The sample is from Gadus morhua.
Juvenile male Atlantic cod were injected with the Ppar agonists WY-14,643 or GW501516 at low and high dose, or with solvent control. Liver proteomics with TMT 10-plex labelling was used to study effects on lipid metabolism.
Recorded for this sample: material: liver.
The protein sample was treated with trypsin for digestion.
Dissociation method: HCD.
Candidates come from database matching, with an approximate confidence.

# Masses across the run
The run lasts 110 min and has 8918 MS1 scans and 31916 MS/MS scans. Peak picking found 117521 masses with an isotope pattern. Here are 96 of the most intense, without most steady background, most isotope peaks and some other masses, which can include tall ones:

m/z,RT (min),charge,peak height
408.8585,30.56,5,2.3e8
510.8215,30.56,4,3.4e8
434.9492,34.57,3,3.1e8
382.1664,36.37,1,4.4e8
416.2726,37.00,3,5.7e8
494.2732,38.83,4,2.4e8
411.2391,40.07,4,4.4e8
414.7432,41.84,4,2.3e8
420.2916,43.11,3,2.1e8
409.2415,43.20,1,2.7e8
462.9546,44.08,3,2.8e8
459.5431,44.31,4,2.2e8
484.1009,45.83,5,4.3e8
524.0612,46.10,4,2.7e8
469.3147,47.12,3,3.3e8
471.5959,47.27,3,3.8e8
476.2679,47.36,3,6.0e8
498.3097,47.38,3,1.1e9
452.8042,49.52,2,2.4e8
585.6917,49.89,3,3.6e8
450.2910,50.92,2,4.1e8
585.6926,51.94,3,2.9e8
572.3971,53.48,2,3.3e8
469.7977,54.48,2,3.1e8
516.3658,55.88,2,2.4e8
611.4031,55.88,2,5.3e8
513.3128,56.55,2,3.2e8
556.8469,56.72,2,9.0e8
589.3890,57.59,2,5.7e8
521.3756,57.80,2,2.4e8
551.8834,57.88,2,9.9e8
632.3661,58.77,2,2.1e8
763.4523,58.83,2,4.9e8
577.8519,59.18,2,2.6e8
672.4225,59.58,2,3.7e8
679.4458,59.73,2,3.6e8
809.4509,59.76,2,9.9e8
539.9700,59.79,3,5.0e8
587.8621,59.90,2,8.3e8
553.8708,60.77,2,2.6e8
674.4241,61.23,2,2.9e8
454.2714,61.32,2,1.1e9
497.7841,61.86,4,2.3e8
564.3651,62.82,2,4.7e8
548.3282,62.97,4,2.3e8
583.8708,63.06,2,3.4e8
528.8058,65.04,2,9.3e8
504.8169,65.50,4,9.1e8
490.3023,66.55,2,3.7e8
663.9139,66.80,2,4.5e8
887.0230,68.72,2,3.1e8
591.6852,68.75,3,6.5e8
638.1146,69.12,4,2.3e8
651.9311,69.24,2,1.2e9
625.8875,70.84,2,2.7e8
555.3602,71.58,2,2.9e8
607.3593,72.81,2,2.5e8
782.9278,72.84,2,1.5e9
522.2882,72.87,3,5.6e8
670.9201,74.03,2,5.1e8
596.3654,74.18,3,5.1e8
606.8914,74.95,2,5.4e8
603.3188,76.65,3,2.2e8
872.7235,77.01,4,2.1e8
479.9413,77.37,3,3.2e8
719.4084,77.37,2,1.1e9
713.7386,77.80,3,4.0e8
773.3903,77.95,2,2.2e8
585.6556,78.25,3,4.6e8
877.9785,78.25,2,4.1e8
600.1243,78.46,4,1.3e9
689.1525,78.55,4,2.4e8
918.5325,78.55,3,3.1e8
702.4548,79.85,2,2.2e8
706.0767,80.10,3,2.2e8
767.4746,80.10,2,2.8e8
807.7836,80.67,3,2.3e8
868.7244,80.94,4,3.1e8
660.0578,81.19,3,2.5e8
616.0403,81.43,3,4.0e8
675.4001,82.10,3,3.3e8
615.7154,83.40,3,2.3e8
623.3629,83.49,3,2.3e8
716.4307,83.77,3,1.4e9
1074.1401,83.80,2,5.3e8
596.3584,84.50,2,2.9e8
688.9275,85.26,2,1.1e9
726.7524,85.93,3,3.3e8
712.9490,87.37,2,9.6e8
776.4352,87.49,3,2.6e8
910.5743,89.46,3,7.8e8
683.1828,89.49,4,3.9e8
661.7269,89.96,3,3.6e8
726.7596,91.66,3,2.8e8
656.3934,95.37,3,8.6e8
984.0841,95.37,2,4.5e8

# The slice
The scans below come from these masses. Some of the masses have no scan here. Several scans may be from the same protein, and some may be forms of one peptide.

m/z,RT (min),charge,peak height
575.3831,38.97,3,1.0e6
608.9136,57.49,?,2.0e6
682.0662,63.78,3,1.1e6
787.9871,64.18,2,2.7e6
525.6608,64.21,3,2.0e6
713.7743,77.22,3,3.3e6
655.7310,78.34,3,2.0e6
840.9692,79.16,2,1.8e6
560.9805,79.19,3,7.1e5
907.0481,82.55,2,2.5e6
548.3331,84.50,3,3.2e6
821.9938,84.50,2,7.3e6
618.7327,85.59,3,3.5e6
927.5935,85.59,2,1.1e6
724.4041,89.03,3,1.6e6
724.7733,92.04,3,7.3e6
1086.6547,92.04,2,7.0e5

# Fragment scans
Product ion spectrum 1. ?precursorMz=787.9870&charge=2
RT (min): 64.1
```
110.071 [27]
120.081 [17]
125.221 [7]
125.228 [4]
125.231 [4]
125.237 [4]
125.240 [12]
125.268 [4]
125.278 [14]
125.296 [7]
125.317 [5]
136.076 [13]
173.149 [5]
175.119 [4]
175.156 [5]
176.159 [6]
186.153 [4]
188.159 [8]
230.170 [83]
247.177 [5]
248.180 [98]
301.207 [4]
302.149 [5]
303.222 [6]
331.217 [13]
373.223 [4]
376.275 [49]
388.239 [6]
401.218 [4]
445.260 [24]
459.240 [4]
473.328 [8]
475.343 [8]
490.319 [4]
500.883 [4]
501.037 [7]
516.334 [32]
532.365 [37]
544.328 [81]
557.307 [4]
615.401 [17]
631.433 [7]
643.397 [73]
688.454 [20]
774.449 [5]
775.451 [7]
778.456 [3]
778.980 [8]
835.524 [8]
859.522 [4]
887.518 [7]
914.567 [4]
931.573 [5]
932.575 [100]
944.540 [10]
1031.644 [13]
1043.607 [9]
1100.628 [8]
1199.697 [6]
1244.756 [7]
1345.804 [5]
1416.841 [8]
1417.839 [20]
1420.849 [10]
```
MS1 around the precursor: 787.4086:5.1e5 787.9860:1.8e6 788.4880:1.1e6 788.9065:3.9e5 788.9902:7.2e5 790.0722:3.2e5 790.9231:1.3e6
Leading candidate: (tmt)-TGGVVPFGVGVK(tmt) (confidence 0.99)
Source protein: Collagen type VI alpha 3 chain (COL6A3, A0A8C5FDT2)
Ions assigned: 120.081 is imm F | 230.170 is intact tag | 302.149 is internal-PFG | 303.222 is a1 | 331.217 is b1 | 376.275 is y1 | 388.239 is b2 | 401.218 is internal-VPFG | 445.260 is b3 | 475.343 is y2 | 516.334 is a4 | 532.365 is y3 | 544.328 is b4 | 557.307 is internal-PFGVGV | 615.401 is a5 | 631.433 is y4 | 643.397 is b5 | 688.454 is y5 | 778.980 is parent-H2O 2+ | 835.524 is y6 | 859.522 is a7 | 887.518 is b7 | 932.575 is y7 | 944.540 is b8 | 1031.644 is y8 | 1043.607 is b9 | 1100.628 is b10 | 1199.697 is b11 | 1244.756 is y11

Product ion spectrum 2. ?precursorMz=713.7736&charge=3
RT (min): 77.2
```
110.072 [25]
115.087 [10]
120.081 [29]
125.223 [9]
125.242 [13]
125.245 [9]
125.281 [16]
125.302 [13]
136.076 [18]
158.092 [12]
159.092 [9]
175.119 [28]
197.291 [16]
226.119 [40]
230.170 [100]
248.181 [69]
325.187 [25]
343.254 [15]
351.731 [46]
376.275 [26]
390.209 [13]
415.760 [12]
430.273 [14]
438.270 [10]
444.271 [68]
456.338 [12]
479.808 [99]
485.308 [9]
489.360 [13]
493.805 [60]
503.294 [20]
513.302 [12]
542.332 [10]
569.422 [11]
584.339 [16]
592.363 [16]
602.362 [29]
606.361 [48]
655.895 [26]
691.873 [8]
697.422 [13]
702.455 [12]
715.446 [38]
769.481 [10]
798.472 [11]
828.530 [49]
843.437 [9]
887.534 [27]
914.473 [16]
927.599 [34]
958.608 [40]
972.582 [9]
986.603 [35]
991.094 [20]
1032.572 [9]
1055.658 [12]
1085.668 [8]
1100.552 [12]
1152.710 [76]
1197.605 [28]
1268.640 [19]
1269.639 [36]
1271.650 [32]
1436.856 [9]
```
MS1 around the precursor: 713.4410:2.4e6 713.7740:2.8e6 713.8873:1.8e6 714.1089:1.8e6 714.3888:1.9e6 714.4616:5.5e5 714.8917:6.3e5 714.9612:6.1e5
Leading candidate: (tmt)-K(tmt)DQGVPQVLLVLTGGR selected as M+1 (confidence 0.99)
Source protein: Collagen type VI alpha 3 chain (COL6A3, A0A8C5FDT2)
Ions assigned: 158.092 is y1-NH3 | 175.119 is y1 | 226.119 is internal-PQ | 230.170 is intact tag | 325.187 is internal-VPQ | 351.731 is b2 2+ | 390.209 is y4 | 415.760 is b3 2+ | 438.270 is internal-PQVL | 444.271 is b4 2+ | 493.805 is b5 2+ | 503.294 is y5 | 542.332 is b6 2+ | 602.362 is y6 | 606.361 is b7 2+ | 655.895 is b8 2+ | 702.455 is b2 | 715.446 is y7 | 828.530 is y8 | 887.534 is b4 | 927.599 is y9 | 958.608 is a5 | 986.603 is b5 | 1055.658 is y10 | 1152.710 is y11 | 1436.856 is y14

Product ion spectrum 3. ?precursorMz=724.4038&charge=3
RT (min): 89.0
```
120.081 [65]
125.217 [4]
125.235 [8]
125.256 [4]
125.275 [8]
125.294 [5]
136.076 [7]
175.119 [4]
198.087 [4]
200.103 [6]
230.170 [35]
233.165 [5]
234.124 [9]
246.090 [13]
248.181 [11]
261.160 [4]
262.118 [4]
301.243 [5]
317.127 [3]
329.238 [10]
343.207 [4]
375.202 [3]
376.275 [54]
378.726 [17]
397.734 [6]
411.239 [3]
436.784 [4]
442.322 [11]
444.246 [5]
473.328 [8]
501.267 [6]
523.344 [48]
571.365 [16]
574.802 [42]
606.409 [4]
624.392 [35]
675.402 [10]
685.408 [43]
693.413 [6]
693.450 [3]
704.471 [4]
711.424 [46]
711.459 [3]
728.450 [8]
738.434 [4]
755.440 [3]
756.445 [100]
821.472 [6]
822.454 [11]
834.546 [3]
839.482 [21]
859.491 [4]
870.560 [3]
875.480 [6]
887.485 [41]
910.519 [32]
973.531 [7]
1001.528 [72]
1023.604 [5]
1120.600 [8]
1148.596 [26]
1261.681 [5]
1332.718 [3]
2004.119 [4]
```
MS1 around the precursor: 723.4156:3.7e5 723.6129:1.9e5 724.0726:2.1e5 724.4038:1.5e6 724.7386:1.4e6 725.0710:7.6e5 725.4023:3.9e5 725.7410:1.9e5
Leading candidate: (tmt)-VLENAMNFLAQSTFK(tmt) (confidence 0.99)
Source protein: Collagen type VI alpha 3 chain (COL6A3, A0A8C5FDT2)
Ions assigned: 120.081 is imm F | 200.103 is internal-AQ | 230.170 is intact tag | 233.165 is internal-FL-CO | 234.124 is internal-NF-CO | 246.090 is internal-MN | 261.160 is internal-FL | 262.118 is internal-NF | 301.243 is a1 | 317.127 is internal-NAM | 329.238 is b1 | 375.202 is internal-NFL | 376.275 is y1 | 411.239 is y5-H2O 2+ | 442.322 is b2 | 523.344 is y2 | 571.365 is b3 | 624.392 is y3 | 685.408 is b4 | 693.413 is y4-H2O | 711.424 is y4 | 728.450 is a5 | 738.434 is b5-H2O | 756.445 is b5 | 821.472 is y5-H2O | 822.454 is y5-NH3 | 839.482 is y5 | 859.491 is a6 | 887.485 is b6 | 910.519 is y6 | 973.531 is a7 | 1001.528 is b7 | 1023.604 is y7 | 1120.600 is a8 | 1148.596 is b8 | 1261.681 is b9 | 1332.718 is b10

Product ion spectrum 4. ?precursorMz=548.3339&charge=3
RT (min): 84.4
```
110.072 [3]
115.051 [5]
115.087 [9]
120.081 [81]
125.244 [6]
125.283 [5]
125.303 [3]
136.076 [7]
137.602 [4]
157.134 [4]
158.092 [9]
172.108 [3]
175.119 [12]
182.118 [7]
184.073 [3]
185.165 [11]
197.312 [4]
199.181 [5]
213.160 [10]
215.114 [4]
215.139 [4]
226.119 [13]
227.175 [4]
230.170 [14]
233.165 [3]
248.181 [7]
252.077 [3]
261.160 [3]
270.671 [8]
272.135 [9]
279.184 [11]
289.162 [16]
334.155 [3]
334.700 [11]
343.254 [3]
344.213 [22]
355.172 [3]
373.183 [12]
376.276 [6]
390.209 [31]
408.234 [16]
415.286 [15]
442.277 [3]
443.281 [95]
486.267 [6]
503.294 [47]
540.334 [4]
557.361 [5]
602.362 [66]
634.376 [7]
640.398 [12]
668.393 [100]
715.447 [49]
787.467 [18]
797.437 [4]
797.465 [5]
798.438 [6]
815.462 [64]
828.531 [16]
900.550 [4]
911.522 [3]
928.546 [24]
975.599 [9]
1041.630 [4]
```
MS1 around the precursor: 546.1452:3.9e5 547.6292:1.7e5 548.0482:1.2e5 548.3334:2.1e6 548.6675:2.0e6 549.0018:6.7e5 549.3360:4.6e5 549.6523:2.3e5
Leading candidate: (tmt)-NVPQFLIVLTGGR (confidence 0.99)
Source protein: Collagen type VI alpha 3 chain (COL6A3, A0A8C5FDT2)
Ions assigned: 115.051 is internal-GG | 120.081 is imm F | 158.092 is y1-NH3 | 175.119 is y1 | 185.165 is internal-IV-CO | 199.181 is internal-LI-CO | 213.160 is internal-IV | 215.114 is y2-NH3 | 215.139 is internal-LT | 226.119 is internal-PQ | 227.175 is internal-LI | 230.170 is intact tag | 233.165 is internal-FL-CO | 261.160 is internal-FL | 272.135 is y3-NH3 | 289.162 is y3 | 344.213 is b1 | 373.183 is y4-NH3 | 390.209 is y4 | 415.286 is a2 | 443.281 is b2 | 486.267 is y5-NH3 | 503.294 is y5 | 540.334 is b3 | 602.362 is y6 | 640.398 is a4 | 668.393 is b4 | 715.447 is y7 | 787.467 is a5 | 798.438 is b5-NH3 | 815.462 is b5 | 828.531 is y8 | 900.550 is a6 | 911.522 is b6-NH3 | 928.546 is b6 | 975.599 is y9 | 1041.630 is b7

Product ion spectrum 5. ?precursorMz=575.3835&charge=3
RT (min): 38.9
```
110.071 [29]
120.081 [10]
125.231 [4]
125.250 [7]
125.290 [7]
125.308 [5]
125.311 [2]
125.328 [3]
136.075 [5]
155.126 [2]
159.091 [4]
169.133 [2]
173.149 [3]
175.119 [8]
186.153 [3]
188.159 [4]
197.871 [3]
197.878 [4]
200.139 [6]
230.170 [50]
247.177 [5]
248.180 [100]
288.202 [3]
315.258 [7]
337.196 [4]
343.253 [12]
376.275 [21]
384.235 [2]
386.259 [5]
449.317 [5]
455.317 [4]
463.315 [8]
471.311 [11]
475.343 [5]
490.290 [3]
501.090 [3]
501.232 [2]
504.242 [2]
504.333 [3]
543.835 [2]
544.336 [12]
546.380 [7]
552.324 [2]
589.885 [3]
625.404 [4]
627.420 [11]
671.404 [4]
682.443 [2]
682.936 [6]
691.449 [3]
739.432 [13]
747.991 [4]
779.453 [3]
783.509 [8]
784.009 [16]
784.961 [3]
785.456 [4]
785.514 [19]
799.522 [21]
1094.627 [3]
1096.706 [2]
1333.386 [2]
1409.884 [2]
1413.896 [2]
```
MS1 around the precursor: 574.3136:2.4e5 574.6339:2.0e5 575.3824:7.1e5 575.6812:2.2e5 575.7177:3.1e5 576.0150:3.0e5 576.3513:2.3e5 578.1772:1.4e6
Leading candidate: (tmt)-IQPK(tmt)PGVAVK(tmt) (confidence 0.99)
Source protein: RNA binding motif protein 28 (RBM28, A0A8C5CQ97)
Ions assigned: 230.170 is intact tag | 315.258 is a1 | 343.253 is b1 | 376.275 is y1 | 463.315 is b4 2+ | 471.311 is b2 | 475.343 is y2 | 546.380 is y3 | 589.885 is b7 2+ | 625.404 is b8 2+ | 627.420 is y8 2+ | 682.936 is y9-NH3 2+ | 691.449 is y9 2+ | 799.522 is y6

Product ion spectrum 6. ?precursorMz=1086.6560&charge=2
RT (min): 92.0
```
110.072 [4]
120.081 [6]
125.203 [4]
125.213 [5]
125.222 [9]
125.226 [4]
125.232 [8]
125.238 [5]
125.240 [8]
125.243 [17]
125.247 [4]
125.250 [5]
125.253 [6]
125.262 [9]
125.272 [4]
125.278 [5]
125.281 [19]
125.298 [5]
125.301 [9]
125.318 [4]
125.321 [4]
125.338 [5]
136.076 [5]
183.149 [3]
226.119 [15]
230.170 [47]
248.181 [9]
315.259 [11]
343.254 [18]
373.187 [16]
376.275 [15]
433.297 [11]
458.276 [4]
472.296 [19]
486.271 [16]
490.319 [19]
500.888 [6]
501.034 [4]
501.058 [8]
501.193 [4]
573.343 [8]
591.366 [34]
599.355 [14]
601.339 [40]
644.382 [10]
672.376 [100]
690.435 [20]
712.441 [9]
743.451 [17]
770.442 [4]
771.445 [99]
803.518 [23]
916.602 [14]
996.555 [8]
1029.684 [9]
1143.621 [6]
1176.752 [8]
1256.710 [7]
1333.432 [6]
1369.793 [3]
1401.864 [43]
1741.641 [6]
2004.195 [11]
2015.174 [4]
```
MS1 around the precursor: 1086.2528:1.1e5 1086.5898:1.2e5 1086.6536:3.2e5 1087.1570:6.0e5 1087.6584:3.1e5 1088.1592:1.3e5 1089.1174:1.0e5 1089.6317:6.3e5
Leading candidate: (tmt)-IEEAVPQFLILVTGGK(tmt) (confidence 0.99)
Source protein: Collagen type VI alpha 3 chain (COL6A3, A0A8C5FDT2)
Ions assigned: 120.081 is imm F | 226.119 is internal-PQ | 230.170 is intact tag | 315.259 is a1 | 343.254 is b1 | 373.187 is internal-PQF | 376.275 is y1 | 433.297 is y2 | 472.296 is b2 | 486.271 is internal-PQFL | 490.319 is y3 | 573.343 is a3 | 591.366 is y4 | 599.355 is internal-PQFLI | 601.339 is b3 | 644.382 is a4 | 672.376 is b4 | 690.435 is y5 | 712.441 is internal-PQFLIL | 743.451 is a5 | 771.445 is b5 | 803.518 is y6 | 916.602 is y7 | 996.555 is b7 | 1029.684 is y8 | 1143.621 is b8 | 1176.752 is y9 | 1256.710 is b9 | 1369.793 is b10 | 1401.864 is y11

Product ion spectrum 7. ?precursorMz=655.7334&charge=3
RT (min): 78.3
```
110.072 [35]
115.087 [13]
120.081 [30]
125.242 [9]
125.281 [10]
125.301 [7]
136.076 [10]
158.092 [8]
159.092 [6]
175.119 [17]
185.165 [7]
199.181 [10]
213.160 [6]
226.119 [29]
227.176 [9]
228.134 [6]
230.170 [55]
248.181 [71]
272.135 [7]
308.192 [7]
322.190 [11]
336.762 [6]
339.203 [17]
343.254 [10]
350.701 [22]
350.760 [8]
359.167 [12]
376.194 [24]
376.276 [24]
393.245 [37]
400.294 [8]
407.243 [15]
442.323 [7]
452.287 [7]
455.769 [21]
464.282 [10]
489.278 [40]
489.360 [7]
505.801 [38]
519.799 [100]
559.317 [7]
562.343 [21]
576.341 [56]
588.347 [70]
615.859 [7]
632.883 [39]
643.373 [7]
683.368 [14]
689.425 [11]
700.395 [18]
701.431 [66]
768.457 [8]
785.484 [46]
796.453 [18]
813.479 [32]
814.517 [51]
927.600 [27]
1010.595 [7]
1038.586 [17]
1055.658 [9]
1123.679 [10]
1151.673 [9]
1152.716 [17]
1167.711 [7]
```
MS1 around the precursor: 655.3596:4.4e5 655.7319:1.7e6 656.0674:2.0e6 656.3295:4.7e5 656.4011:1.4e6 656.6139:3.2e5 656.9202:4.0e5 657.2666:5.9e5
Leading candidate: (tmt)-RQEGIPQLLIVLSGGR (confidence 0.70) or (tmt)-RQEGIPQLLLVLSGGR (confidence 0.30)
Source protein: a variant or close relative of Collagen type VI alpha 3 chain (COL6A3, A0A8C5FDT2)
Ions assigned for the leading candidate: 158.092 is y1-NH3 | 175.119 is y1 | 185.165 is internal-IV-CO | 199.181 is internal-LL-CO | 213.160 is internal-IV | 226.119 is internal-PQ | 227.176 is internal-LL | 230.170 is intact tag | 272.135 is y3-NH3 | 322.190 is b3 2+ | 339.203 is internal-IPQ | 350.701 is b4 2+ | 359.167 is y4-NH3 | 376.194 is y4 | 407.243 is b5 2+ | 452.287 is internal-IPQL | 455.769 is b6 2+ | 489.278 is y5 | 519.799 is b7 2+ | 576.341 is b8 2+ | 588.347 is y6 | 632.883 is b9 2+ | 643.373 is b3 | 683.368 is b4-NH3 | 689.425 is b10 2+ | 700.395 is b4 | 701.431 is y7 | 785.484 is a5 | 796.453 is b5-NH3 | 813.479 is b5 | 814.517 is y8 | 927.600 is y9 | 1010.595 is a7 | 1038.586 is b7 | 1055.658 is y10 | 1123.679 is a8 | 1151.673 is b8 | 1152.716 is y11

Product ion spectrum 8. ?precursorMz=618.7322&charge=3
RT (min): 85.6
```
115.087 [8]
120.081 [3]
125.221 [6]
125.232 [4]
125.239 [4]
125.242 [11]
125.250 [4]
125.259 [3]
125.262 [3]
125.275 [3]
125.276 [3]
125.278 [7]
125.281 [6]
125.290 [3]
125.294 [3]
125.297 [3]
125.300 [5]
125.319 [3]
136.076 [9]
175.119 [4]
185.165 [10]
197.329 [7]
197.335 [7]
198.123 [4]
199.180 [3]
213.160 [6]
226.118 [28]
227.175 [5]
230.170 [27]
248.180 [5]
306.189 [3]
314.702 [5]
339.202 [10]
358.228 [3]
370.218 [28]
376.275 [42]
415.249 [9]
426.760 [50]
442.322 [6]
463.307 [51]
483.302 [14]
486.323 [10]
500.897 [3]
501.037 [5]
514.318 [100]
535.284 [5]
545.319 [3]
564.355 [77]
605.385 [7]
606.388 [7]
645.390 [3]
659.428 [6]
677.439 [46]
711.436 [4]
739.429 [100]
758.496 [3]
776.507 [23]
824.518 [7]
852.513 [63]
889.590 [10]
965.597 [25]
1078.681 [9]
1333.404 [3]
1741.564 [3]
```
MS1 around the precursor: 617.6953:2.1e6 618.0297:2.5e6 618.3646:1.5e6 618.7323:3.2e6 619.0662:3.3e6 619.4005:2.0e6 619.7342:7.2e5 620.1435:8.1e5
Leading candidate: (tmt)-QGVPQLLLVLTSK(tmt) (confidence 0.99)
Source protein: Collagen type VI alpha 3 chain (COL6A3, A0A8C5FDT2)
Ions assigned: 185.165 is internal-LV-CO | 198.123 is internal-PQ-CO | 199.180 is internal-LL-CO | 213.160 is internal-LV | 226.118 is internal-PQ | 227.175 is internal-LL | 230.170 is intact tag | 339.202 is internal-PQL | 358.228 is b1 | 376.275 is y1 | 415.249 is b2 | 463.307 is y2 | 486.323 is a3 | 514.318 is b3 | 564.355 is y3 | 659.428 is y4-H2O | 677.439 is y4 | 711.436 is a5 | 739.429 is b5 | 758.496 is y5-H2O | 776.507 is y5 | 824.518 is a6 | 852.513 is b6 | 889.590 is y6 | 965.597 is b7 | 1078.681 is b8

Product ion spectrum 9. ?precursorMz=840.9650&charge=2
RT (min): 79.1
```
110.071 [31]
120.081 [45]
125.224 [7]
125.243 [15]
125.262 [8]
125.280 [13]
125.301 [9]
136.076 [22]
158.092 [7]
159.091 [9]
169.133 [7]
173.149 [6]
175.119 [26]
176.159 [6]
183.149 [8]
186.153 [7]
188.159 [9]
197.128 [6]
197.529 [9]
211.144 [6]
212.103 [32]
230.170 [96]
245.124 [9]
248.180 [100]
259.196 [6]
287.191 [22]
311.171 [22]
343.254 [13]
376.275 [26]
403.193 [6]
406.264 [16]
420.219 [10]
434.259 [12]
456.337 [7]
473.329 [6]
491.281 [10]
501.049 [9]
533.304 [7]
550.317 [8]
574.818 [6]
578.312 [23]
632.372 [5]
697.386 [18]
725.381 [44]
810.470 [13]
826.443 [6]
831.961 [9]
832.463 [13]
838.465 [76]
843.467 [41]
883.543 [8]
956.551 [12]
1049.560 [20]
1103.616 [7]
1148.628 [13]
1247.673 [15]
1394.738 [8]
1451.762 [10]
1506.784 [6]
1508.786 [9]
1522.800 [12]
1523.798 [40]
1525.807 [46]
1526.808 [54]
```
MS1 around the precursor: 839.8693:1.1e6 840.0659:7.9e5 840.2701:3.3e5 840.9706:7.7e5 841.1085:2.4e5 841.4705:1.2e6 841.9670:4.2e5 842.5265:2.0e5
Leading candidate: (tmt)-GFGSFLPNVISASR (confidence 0.99)
Source protein: Dpy-19-like 1, like (H. sapiens) (dpy19l1l, A0A8C5CTR8)
Ions assigned: 120.081 is imm F | 158.092 is y1-NH3 | 175.119 is y1 | 230.170 is intact tag | 245.124 is y2-NH3 | 259.196 is a1 | 287.191 is b1 | 311.171 is internal-PNV | 403.193 is y4-NH3 | 406.264 is a2 | 420.219 is y4 | 434.259 is b2 | 491.281 is b3 | 533.304 is y5 | 550.317 is a4 | 578.312 is b4 | 632.372 is y6 | 697.386 is a5 | 725.381 is b5 | 810.470 is a6 | 826.443 is y8-NH3 | 831.961 is parent-H2O 2+ | 832.463 is parent-H2O 2+ isotope | 838.465 is b6 | 843.467 is y8 | 956.551 is y9 | 1049.560 is b8 | 1103.616 is y10 | 1148.628 is b9 | 1247.673 is y12 | 1394.738 is y13

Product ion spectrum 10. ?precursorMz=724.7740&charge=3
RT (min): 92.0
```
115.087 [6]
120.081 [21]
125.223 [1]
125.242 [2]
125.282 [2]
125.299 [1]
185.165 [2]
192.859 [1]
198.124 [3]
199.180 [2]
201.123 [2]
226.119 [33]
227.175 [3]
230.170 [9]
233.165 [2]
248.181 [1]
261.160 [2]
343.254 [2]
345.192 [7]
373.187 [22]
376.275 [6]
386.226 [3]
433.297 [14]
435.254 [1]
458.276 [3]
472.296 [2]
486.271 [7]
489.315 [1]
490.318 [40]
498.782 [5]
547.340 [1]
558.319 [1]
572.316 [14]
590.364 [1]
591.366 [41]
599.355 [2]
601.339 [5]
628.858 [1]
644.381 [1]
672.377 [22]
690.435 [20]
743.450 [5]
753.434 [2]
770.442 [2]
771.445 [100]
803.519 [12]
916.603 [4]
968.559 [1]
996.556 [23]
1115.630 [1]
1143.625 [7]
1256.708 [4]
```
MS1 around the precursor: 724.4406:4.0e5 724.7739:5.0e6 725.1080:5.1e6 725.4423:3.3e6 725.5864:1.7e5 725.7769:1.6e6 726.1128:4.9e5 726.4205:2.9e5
Same neutral mass as scan 6, in a different charge state and at about the same time. The peaks in common include that scan's b9, y1, y2, y3, y4, y5, y6 and y7.
Leading candidate: (tmt)-IEEAVPQFLILVTGGK(tmt) (confidence 0.99)
Source protein: Collagen type VI alpha 3 chain (COL6A3, A0A8C5FDT2)
Ions assigned: 120.081 is imm F | 198.124 is internal-PQ-CO | 199.180 is internal-LI-CO | 201.123 is internal-VT | 226.119 is internal-PQ | 227.175 is internal-LI | 230.170 is intact tag | 233.165 is internal-FL-CO | 261.160 is internal-FL | 343.254 is b1 | 373.187 is internal-PQF | 376.275 is y1 | 433.297 is y2 | 472.296 is b2 | 486.271 is internal-PQFL | 490.318 is y3 | 591.366 is y4 | 599.355 is internal-PQFLI | 601.339 is b3 | 644.381 is a4 | 672.377 is b4 | 690.435 is y5 | 743.450 is a5 | 753.434 is b5-H2O | 771.445 is b5 | 803.519 is y6 | 916.603 is y7 | 968.559 is a7 | 996.556 is b7 | 1115.630 is a8 | 1143.625 is b8 | 1256.708 is b9

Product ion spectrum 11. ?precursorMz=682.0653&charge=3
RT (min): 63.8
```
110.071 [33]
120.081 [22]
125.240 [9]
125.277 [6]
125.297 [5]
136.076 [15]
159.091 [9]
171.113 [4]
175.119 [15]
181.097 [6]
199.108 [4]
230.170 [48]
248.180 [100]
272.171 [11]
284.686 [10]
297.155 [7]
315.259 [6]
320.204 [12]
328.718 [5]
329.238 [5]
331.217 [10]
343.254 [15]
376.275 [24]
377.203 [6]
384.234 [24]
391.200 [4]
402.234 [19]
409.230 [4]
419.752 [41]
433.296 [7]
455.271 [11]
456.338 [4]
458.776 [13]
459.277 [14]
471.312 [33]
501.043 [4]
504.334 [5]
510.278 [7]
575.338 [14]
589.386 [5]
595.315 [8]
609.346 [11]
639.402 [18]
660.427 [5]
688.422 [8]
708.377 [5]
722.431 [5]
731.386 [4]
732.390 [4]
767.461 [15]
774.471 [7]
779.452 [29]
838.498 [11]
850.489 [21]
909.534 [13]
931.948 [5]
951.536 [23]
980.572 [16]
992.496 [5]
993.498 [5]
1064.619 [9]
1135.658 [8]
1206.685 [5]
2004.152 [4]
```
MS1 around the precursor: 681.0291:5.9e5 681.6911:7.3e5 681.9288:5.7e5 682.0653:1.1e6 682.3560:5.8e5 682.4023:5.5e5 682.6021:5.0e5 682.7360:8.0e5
Leading candidate: (tmt)-LQPAQAAALTAGIVTHPR (confidence 0.99)
Source protein: Pleckstrin homology domain containing A5 (PLEKHA5, A0A8C5ADB8)
Ions assigned: 110.071 is imm H | 175.119 is y1 | 230.170 is intact tag | 272.171 is y2 | 297.155 is internal-QPA | 315.259 is a1 | 343.254 is b1 | 409.230 is y3 | 471.312 is b2 | 510.278 is y4 | 609.346 is y5 | 639.402 is b4 | 722.431 is y6 | 767.461 is b5 | 779.452 is y7 | 838.498 is b6 | 850.489 is y8 | 909.534 is b7 | 951.536 is y9 | 980.572 is b8 | 1064.619 is y10 | 1135.658 is y11 | 1206.685 is y12

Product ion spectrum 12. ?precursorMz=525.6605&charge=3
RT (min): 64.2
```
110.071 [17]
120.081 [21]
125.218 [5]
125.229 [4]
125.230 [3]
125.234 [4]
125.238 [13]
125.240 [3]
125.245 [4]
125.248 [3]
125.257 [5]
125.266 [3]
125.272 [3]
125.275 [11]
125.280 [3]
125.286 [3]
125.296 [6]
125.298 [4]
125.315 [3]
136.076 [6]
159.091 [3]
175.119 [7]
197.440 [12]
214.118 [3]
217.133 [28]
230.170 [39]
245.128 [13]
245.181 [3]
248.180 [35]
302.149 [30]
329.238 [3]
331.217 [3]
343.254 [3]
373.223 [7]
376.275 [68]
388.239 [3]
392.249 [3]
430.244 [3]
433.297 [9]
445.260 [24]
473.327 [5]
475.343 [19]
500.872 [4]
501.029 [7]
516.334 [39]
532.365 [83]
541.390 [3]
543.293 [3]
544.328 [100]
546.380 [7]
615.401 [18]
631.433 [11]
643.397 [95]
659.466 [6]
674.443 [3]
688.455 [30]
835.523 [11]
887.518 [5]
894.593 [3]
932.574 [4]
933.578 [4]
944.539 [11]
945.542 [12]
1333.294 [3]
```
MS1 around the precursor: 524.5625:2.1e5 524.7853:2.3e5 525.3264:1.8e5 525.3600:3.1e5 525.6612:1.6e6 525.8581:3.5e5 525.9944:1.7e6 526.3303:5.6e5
The same neutral mass as scan 1, at another charge and at about the same time. Recurring here: that scan's b8, y1, y2, y3, y4, y5, y6 and y7.
Leading candidate: (tmt)-TGGVVPFGVGVK(tmt) (confidence 0.99)
Source protein: Collagen type VI alpha 3 chain (COL6A3, A0A8C5FDT2)
Ions assigned: 120.081 is imm F | 214.118 is internal-GGV | 217.133 is internal-PF-CO | 230.170 is intact tag | 245.128 is internal-PF | 302.149 is internal-PFG | 331.217 is b1 | 376.275 is y1 | 388.239 is b2 | 445.260 is b3 | 475.343 is y2 | 516.334 is a4 | 532.365 is y3 | 544.328 is b4 | 615.401 is a5 | 631.433 is y4 | 643.397 is b5 | 688.455 is y5 | 835.523 is y6 | 887.518 is b7 | 932.574 is y7 | 933.578 is y7 isotope | 944.539 is b8 | 945.542 is b8 isotope

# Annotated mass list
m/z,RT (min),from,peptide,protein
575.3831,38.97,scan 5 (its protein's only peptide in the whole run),(tmt)-IQPK(tmt)PGVAVK(tmt),RBM28 (rests on one peptide)
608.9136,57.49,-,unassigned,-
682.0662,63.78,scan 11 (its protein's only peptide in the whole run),(tmt)-LQPAQAAALTAGIVTHPR,PLEKHA5 (rests on one peptide)
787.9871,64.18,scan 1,(tmt)-TGGVVPFGVGVK(tmt),COL6A3
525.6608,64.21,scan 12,(tmt)-TGGVVPFGVGVK(tmt),COL6A3
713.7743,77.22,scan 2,(tmt)-K(tmt)DQGVPQVLLVLTGGR selected as M+1,COL6A3
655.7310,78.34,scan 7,(tmt)-RQEGIPQLLIVLSGGR (I or L uncertain),a variant or close relative of COL6A3
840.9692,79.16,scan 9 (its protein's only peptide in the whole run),(tmt)-GFGSFLPNVISASR,dpy19l1l (rests on one peptide)
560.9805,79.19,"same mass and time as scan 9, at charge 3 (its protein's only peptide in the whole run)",(tmt)-GFGSFLPNVISASR,dpy19l1l (rests on one peptide)
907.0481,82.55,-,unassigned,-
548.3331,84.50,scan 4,(tmt)-NVPQFLIVLTGGR,COL6A3
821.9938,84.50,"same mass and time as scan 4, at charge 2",(tmt)-NVPQFLIVLTGGR,COL6A3
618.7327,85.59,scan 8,(tmt)-QGVPQLLLVLTSK(tmt),COL6A3
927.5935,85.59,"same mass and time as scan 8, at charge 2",(tmt)-QGVPQLLLVLTSK(tmt),COL6A3
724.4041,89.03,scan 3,(tmt)-VLENAMNFLAQSTFK(tmt),COL6A3
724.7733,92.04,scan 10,(tmt)-IEEAVPQFLILVTGGK(tmt),COL6A3
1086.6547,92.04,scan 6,(tmt)-IEEAVPQFLILVTGGK(tmt),COL6A3

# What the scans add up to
- Scans 1, 2, 3, 4, 6, 7, 8, 10 and 12: 7 peptides of Collagen type VI alpha 3 chain (COL6A3, A0A8C5FDT2) or of its close relatives.